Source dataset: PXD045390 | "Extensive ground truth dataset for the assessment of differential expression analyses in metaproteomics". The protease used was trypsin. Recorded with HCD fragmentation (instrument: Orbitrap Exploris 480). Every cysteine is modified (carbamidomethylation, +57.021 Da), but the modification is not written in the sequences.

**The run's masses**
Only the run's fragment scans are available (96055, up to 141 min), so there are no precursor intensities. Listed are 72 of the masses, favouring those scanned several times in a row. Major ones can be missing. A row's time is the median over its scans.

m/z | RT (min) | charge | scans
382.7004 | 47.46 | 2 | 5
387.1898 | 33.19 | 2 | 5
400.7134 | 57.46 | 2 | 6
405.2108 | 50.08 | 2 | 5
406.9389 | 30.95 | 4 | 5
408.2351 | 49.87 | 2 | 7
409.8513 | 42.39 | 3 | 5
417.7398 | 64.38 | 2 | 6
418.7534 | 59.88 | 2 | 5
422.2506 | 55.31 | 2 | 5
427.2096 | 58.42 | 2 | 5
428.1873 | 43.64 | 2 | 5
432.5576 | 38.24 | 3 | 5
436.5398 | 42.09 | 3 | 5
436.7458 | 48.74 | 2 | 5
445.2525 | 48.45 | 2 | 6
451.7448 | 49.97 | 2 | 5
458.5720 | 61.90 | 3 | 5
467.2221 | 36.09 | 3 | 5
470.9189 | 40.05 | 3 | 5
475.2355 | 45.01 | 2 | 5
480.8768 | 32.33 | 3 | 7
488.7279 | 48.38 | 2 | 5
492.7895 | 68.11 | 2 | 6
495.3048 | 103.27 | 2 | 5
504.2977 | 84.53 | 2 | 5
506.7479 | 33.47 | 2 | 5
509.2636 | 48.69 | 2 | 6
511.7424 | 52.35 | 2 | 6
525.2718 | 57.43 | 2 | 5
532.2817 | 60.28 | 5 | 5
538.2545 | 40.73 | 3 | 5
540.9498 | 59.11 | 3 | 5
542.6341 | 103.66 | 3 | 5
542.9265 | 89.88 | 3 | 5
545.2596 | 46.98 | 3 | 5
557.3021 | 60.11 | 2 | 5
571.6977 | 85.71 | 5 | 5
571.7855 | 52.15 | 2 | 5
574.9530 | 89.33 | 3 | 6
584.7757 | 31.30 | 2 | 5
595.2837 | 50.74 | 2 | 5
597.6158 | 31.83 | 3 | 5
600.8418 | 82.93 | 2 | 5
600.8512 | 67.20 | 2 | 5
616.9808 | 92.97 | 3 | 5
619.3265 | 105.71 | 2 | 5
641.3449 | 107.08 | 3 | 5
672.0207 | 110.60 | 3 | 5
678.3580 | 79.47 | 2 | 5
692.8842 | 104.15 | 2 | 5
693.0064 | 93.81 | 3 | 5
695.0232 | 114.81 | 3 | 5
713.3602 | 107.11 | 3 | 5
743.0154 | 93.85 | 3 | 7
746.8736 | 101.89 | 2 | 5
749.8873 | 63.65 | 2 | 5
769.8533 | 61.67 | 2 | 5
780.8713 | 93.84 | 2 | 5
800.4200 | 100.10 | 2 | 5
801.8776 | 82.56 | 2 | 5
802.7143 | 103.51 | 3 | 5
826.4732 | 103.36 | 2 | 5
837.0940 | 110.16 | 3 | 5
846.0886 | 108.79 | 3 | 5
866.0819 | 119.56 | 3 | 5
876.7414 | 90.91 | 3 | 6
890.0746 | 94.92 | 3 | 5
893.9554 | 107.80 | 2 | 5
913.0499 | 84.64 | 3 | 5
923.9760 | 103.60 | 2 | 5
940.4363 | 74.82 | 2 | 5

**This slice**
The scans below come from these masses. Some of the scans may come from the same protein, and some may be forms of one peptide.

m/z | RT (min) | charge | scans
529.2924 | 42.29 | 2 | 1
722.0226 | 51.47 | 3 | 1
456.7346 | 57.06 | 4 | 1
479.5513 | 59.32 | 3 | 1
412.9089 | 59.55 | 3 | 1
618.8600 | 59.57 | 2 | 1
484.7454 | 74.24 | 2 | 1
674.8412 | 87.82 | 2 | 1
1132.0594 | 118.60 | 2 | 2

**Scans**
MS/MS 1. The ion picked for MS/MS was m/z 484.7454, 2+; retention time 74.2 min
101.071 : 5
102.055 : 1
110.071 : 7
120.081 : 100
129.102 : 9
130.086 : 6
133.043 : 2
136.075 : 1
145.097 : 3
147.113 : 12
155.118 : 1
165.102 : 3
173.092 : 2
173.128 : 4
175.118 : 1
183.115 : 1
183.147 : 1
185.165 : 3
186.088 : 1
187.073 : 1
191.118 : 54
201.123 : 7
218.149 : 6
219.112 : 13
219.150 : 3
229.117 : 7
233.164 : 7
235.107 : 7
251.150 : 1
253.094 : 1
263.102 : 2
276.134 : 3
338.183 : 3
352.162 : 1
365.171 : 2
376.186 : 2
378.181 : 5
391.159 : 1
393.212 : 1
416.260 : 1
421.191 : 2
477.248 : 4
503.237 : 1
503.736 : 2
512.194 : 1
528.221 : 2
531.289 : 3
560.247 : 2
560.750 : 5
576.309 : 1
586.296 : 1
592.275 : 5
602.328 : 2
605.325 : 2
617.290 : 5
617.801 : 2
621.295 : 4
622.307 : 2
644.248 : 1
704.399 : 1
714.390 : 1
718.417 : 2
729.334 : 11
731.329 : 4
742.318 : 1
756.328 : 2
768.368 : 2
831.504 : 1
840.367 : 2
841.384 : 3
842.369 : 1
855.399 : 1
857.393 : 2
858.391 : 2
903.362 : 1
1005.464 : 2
Match: no confident match
Several fragments fit a peptide of similar m/z: AFIDFQHDVCAK (3+), giving 147.113 [y1], 218.149 [y2], 219.112 [b2], 378.181 [y3], 477.248 [y4], 592.275 [y5], 729.334 [y6], 857.393 [y7]

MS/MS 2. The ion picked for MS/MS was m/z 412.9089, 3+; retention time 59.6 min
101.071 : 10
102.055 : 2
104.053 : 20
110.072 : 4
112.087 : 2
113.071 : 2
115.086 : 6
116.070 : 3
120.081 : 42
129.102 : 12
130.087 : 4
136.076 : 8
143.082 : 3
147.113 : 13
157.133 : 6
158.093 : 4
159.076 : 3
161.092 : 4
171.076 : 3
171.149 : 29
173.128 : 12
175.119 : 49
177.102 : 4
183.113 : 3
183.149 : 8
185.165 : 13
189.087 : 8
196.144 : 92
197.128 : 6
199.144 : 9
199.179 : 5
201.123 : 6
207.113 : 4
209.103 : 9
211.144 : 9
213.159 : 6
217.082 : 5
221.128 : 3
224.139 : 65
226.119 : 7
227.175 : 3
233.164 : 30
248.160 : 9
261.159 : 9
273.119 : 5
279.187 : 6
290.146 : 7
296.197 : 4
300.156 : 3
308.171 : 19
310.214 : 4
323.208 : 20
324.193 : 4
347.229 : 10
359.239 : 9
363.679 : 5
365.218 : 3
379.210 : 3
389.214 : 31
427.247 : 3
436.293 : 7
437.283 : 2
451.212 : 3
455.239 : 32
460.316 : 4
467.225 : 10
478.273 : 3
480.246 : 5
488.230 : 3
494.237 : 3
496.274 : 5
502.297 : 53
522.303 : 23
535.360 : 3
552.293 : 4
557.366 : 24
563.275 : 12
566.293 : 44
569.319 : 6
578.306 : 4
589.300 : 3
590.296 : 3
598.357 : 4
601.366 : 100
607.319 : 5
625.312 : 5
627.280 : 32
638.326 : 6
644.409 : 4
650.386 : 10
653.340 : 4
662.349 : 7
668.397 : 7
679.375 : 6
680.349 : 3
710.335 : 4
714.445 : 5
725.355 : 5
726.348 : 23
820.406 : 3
Match: AHVFPQPIVTK (confidence 99%)
Protein: Peptide methionine sulfoxide reductase MsrA (msrA, Q1M723, Rhizobium johnstonii)
Annotated peaks: 101.071 [imm. Q], 110.072 [imm. H], 116.070 [y2-NH3++], 120.081 [imm. F], 129.102 [y1-H2O], 130.087 [y1-NH3], 147.113 [y1], 209.103 [b2], 248.160 [y2], 279.187 [y5++], 308.171 [b3], 347.229 [y3], 427.247 [a4], 455.239 [b4], 460.316 [y4], 552.293 [b5], 557.366 [y5], 668.397 [y6-NH3], 680.349 [b6]

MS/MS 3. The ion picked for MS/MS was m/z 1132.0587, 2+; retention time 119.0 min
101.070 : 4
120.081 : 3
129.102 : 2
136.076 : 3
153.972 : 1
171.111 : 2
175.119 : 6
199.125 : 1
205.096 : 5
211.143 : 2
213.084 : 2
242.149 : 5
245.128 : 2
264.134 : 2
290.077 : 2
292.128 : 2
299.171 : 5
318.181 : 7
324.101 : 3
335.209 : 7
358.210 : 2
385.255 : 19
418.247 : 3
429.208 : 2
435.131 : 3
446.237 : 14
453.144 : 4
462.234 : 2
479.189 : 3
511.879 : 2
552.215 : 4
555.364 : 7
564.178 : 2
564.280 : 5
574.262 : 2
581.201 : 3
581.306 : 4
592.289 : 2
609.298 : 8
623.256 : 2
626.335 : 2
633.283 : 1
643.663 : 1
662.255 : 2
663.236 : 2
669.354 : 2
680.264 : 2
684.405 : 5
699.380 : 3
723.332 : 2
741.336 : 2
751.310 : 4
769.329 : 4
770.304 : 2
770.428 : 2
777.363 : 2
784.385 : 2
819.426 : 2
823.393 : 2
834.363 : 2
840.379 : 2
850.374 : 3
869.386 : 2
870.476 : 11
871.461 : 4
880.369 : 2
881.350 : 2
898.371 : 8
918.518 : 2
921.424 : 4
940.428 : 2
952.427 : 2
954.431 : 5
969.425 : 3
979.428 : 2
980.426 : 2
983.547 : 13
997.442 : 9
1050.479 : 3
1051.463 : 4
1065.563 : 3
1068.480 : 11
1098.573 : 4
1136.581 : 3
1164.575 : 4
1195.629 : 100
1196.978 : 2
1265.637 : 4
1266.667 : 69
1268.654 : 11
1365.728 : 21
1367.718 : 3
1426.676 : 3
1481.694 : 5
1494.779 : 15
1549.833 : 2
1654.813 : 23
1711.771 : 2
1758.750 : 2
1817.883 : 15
Match: FGLQYCEVAPDLGEEGLPLR (confidence 99%)
Protein: DeoR family regulator, represses eryA promoter (eryD, Q1M4Q2, Rhizobium johnstonii)
Annotated peaks: 101.070 [imm. Q], 120.081 [imm. F], 136.076 [imm. Y], 171.111 [internal GL], 175.119 [y1], 205.096 [b2], 211.143 [internal LP], 242.149 [internal LQ], 264.134 [internal QY-CO], 290.077 [internal CE], 292.128 [internal QY], 299.171 [internal GLQ], 318.181 [b3], 324.101 [internal YC], 385.255 [y3], 418.247 [a4], 429.208 [b4-NH3], 435.131 [internal YCE-H2O], 446.237 [b4], 453.144 [internal YCE], 462.234 [internal GLQY], 552.215 [internal YCEV], 555.364 [y5], 581.201 [internal QYCE], 581.306 [a5], 609.298 [b5], 684.405 [y6], 741.336 [a6], 751.310 [b6-H2O], 769.329 [b6], 870.476 [y8], 880.369 [b7-H2O], 881.350 [b7-NH3], 898.371 [b7], 979.428 [b8-H2O], 980.426 [b8-NH3], 983.547 [y9], 997.442 [b8], 1050.479 [b9-H2O], 1051.463 [b9-NH3], 1068.480 [b9], 1098.573 [y10], 1195.629 [y11], 1266.667 [y12], 1365.728 [y13], 1494.779 [y14], 1654.813 [y15], 1817.883 [y16]

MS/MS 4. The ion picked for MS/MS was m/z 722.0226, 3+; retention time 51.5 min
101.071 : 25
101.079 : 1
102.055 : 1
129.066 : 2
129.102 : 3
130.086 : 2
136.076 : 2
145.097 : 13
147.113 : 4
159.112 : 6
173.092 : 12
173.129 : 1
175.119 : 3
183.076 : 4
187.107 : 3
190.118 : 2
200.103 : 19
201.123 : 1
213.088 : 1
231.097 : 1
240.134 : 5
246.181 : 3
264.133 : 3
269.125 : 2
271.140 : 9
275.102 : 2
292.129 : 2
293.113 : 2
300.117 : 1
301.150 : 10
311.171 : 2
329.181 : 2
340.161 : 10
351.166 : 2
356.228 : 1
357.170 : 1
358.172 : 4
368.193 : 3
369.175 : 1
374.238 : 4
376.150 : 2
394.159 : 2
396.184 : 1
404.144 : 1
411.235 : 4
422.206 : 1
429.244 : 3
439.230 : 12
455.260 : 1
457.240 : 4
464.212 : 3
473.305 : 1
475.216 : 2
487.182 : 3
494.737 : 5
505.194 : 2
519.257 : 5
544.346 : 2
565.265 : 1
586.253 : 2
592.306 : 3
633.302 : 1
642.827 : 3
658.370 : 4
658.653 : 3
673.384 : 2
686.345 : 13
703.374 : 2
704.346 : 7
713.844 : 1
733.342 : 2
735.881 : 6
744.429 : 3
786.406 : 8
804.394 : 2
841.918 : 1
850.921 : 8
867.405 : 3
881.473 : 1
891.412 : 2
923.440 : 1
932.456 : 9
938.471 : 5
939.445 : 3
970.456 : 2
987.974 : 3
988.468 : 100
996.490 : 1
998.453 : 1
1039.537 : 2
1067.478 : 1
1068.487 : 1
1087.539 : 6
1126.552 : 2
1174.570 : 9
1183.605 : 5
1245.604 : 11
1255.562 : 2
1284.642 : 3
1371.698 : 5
Match: TAQYETVSTGSTGHAEAVQVK (confidence 99%)
Protein: Peptide methionine sulfoxide reductase MsrA (msrA, Q1M723, Rhizobium johnstonii)
Annotated peaks: 101.071 [imm. Q], 102.055 [imm. E], 129.102 [y1-H2O], 130.086 [y1-NH3], 136.076 [imm. Y], 145.097 [a2], 147.113 [y1], 173.092 [b2], 246.181 [y2], 301.150 [b3], 356.228 [y3-H2O], 374.238 [y3], 376.150 [internal YET-H2O], 394.159 [internal YET], 464.212 [b4], 473.305 [y4], 544.346 [y5], 592.306 [y12++], 642.827 [y13++], 673.384 [y6], 686.345 [y14++], 735.881 [y15++], 744.429 [y7], 786.406 [y16++], 841.918 [y17-H2O++], 850.921 [y17++], 881.473 [y8], 923.440 [y18-H2O++], 932.456 [y18++], 987.974 [y19-NH3++], 996.490 [y19++], 1039.537 [y10], 1183.605 [y12], 1284.642 [y13], 1371.698 [y14]
Likely also present: AQASVPSAESNLDR (2+), giving 175.119 [y1], 200.103 [b2], 271.140 [b3], 358.172 [b4], 457.240 [b5], 733.342 [y6], 891.412 [y8], 988.468 [y9], 1087.539 [y10], 1174.570 [y11], 1245.604 [y12]

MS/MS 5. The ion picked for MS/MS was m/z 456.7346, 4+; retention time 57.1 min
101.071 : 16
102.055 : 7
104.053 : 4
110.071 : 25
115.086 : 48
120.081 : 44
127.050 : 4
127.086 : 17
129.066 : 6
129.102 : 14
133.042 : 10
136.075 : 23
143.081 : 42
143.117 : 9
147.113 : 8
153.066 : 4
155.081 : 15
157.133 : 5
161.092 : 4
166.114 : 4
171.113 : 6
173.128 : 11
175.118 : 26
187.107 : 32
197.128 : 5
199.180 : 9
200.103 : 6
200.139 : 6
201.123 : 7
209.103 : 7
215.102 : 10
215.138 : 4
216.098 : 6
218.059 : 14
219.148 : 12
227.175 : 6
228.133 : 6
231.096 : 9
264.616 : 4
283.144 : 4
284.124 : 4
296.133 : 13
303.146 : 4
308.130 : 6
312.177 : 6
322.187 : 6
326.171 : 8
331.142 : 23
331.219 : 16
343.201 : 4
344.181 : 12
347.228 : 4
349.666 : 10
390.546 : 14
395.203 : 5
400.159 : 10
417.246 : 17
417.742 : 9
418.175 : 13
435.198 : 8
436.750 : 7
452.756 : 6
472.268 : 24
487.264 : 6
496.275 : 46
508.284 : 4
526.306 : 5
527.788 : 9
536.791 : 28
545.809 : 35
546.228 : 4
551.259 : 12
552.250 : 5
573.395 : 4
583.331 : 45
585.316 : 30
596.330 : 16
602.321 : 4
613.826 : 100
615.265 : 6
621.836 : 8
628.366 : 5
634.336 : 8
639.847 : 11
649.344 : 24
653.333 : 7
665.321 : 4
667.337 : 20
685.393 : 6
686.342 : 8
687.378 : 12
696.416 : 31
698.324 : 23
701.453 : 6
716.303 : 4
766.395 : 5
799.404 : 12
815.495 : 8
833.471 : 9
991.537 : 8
Match: CGLSQSTVSAHLGTLHR (confidence 99%)
Protein: ArsR family transcriptional regulator (RL3430, Q1MDQ9, Rhizobium johnstonii)
Annotated peaks: 101.071 [imm. Q], 110.071 [imm. H], 133.042 [a1], 175.118 [y1], 218.059 [b2], 296.133 [internal SAH], 303.146 [a3], 312.177 [y2], 322.187 [internal AHL], 331.142 [b3], 395.203 [internal VSAH], 400.159 [b4-H2O], 417.246 [y7++], 418.175 [b4], 452.756 [y8++], 487.264 [y9-H2O++], 496.275 [y9++], 526.306 [y4], 545.809 [y10++], 546.228 [b5], 583.331 [y5], 596.330 [y11++], 639.847 [y12++], 696.416 [y6], 716.303 [b7-H2O], 833.471 [y7], 991.537 [y9]

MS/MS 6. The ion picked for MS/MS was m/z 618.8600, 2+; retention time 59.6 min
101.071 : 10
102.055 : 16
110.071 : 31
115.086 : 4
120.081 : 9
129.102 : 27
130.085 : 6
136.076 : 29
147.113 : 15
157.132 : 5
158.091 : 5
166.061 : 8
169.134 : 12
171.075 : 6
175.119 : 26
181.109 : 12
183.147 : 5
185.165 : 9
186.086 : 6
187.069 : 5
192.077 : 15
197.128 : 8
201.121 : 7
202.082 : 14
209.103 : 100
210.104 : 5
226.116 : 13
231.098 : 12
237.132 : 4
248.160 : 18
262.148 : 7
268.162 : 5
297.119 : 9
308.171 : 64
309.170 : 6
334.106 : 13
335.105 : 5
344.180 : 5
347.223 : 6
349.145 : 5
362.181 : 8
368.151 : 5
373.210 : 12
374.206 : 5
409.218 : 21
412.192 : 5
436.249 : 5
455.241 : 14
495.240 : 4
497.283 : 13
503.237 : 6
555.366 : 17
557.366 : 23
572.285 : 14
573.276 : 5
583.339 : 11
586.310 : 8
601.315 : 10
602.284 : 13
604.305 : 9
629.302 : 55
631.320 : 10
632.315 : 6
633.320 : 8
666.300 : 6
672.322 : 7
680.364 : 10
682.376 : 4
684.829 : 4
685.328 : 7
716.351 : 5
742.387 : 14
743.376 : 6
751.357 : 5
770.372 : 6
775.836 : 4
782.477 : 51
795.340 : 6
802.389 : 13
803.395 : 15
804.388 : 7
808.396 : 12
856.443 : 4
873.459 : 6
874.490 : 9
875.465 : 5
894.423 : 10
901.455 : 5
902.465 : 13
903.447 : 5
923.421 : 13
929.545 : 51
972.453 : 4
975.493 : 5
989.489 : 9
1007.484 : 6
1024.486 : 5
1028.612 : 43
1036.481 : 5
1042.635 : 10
The same neutral mass as scan 2, in a different charge state and at about the same time. Shared peaks include that scan's b2, b3, b4, y1, y2 and y5.
Match: AHVFPQPIVTK (confidence 99%)
Protein: Peptide methionine sulfoxide reductase MsrA (msrA, Q1M723, Rhizobium johnstonii)
Annotated peaks: 101.071 [imm. Q], 110.071 [imm. H], 120.081 [imm. F], 129.102 [y1-H2O], 130.085 [y1-NH3], 147.113 [y1], 181.109 [a2], 209.103 [b2], 248.160 [y2], 308.171 [b3], 455.241 [b4], 557.366 [y5], 583.339 [y10++], 782.477 [y7], 873.459 [b8-NH3], 929.545 [y8], 1028.612 [y9]

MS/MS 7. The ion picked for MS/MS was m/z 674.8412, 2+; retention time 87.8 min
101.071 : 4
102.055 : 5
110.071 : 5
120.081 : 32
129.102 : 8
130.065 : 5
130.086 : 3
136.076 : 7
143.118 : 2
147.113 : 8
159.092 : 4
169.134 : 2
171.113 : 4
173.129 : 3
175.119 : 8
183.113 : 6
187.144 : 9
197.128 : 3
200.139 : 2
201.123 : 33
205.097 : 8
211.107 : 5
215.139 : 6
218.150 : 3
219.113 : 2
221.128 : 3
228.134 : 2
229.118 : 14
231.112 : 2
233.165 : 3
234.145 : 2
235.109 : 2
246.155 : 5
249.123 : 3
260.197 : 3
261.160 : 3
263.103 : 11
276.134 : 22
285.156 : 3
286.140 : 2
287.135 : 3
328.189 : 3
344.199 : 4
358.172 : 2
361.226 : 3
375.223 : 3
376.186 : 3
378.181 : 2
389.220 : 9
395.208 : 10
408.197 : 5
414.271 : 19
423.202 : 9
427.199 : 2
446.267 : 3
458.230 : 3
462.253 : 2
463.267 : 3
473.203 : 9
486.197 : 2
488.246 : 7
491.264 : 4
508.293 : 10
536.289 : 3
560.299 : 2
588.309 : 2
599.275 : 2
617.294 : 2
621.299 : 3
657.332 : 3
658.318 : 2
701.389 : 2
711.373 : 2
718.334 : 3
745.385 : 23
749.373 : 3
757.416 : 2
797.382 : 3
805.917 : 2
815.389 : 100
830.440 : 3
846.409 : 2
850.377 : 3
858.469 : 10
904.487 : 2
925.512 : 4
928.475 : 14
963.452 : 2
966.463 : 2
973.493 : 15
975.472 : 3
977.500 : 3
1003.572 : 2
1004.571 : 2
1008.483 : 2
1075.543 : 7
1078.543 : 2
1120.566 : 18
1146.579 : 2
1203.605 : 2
Match: EVFDLANNADLK (confidence 99%)
Protein: DeoR family regulator, represses eryA promoter (eryD, Q1M4Q2, Rhizobium johnstonii)
Annotated peaks: 102.055 [a1], 120.081 [imm. F], 129.102 [y1-H2O], 130.086 [y1-NH3], 147.113 [y1], 201.123 [a2], 211.107 [b2-H2O], 229.118 [b2], 260.197 [y2], 358.172 [b3-H2O], 375.223 [y3], 376.186 [b3], 446.267 [y4], 473.203 [b4-H2O], 560.299 [y5], 657.332 [b6-H2O], 745.385 [y7], 858.469 [y8], 973.493 [y9], 1120.566 [y10]
Likely also present: FGAFLPTEPSER (2+), giving 175.119 [y1], 205.097 [b2], 276.134 [b3], 423.202 [b4], 488.246 [y4], 536.289 [b5], 718.334 [y6], 815.389 [y7], 928.475 [y8], 1075.543 [y9], 1146.579 [y10], 1203.605 [y11]

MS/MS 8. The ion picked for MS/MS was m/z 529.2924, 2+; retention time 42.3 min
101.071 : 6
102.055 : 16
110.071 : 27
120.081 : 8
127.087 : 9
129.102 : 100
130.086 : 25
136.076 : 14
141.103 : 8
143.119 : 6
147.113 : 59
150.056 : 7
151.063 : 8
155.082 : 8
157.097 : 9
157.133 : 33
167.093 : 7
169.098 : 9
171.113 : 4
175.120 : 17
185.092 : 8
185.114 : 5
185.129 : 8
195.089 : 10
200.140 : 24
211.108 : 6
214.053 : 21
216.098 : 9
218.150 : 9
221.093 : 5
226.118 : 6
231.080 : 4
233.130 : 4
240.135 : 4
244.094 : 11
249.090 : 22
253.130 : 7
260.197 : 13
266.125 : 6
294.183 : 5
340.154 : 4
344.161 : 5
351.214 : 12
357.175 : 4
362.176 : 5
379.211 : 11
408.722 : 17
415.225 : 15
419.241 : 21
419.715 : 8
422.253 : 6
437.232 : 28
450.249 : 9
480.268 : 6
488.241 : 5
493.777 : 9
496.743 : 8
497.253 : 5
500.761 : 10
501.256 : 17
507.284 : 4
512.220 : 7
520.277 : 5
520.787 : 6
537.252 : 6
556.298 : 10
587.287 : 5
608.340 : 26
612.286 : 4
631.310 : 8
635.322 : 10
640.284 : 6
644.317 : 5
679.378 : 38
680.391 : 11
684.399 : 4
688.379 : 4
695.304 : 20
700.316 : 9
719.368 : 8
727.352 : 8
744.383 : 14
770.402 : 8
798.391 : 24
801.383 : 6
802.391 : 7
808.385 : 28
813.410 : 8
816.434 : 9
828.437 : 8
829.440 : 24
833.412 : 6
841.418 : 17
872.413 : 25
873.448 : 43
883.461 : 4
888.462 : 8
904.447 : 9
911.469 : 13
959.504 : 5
Match: ALGHAGAGYLK (confidence 99%)
Protein: DeoR family regulator, represses eryA promoter (eryD, Q1M4Q2, Rhizobium johnstonii)
Annotated peaks: 110.071 [imm. H], 129.102 [y1-H2O], 130.086 [y1-NH3], 136.076 [imm. Y], 147.113 [y1], 157.133 [a2], 185.129 [b2], 260.197 [y2], 266.125 [internal GHA], 351.214 [a4], 379.211 [b4], 408.722 [y8++], 422.253 [a5], 437.232 [y9++], 450.249 [b5], 493.777 [y10++], 520.787 [prec-NH3++], 608.340 [y6], 635.322 [b8], 679.378 [y7], 798.391 [b9], 816.434 [y8], 873.448 [y9], 911.469 [b10]
Likely also present: GPANYHPFR (2+), giving 155.082 [b2], 175.120 [y1], 226.118 [b3], 419.241 [y3], 556.298 [y4], 640.284 [b6], 719.368 [y5], 904.447 [y7]

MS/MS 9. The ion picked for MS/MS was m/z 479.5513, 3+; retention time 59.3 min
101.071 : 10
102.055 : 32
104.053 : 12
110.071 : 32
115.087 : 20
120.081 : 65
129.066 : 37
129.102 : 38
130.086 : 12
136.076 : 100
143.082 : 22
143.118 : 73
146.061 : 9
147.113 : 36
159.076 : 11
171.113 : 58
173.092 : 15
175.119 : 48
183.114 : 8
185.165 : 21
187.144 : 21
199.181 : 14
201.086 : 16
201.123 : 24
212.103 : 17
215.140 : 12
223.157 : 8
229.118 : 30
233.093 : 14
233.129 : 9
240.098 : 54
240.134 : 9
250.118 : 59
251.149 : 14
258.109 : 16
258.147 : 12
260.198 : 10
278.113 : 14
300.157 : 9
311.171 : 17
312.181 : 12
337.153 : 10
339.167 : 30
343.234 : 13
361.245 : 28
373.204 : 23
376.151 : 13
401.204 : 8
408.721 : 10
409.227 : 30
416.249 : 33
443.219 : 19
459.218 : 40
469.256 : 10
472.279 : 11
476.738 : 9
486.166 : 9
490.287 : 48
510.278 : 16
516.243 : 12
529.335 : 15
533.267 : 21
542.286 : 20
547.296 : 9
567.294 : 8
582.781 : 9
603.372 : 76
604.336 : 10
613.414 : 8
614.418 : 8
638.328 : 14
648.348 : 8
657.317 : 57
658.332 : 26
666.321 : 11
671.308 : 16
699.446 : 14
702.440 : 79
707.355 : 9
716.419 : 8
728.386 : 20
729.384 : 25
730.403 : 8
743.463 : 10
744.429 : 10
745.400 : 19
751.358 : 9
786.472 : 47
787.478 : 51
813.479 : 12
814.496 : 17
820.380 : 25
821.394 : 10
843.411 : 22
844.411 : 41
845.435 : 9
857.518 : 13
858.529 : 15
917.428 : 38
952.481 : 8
Match: NYGANPYDVMHR (confidence 99%)
Protein: DeoR family regulator, represses eryA promoter (eryD, Q1M4Q2, Rhizobium johnstonii)
Annotated peaks: 104.053 [imm. M], 110.071 [imm. H], 136.076 [imm. Y], 175.119 [y1], 250.118 [a2], 278.113 [b2], 312.181 [y2], 376.151 [internal PYD], 443.219 [y3], 459.218 [y7++], 516.243 [y8++], 542.286 [y4], 657.317 [y5], 820.380 [y6], 917.428 [y7]
Likely also present: VASGILPTAK (2+), giving 147.113 [y1], 171.113 [b2], 258.147 [b3], 416.249 [y4], 529.335 [y5], 786.472 [y8]

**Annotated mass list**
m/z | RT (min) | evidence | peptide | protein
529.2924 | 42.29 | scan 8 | ALGHAGAGYLK | eryD
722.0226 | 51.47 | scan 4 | TAQYETVSTGSTGHAEAVQVK | msrA
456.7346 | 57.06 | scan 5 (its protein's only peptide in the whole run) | CGLSQSTVSAHLGTLHR | ArsR family transcriptional regulator (Q1MDQ9) (rests on one peptide)
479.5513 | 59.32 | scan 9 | NYGANPYDVMHR | eryD
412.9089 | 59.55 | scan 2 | AHVFPQPIVTK | msrA
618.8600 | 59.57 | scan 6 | AHVFPQPIVTK | msrA
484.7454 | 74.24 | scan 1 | unassigned | -
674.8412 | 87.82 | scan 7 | EVFDLANNADLK | eryD
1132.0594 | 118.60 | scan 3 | FGLQYCEVAPDLGEEGLPLR | eryD

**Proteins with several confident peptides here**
- Scans 2, 4 and 6: 2 peptides of Peptide methionine sulfoxide reductase MsrA (msrA, Q1M723, Rhizobium johnstonii). These scans cover residues 103-123 and 184-194 of its 252 residues.
- Scans 3, 7, 8 and 9: 4 peptides of DeoR family regulator, represses eryA promoter (eryD, Q1M4Q2, Rhizobium johnstonii). These scans cover residues 72-102, 148-159 and 194-205 of its 311 residues.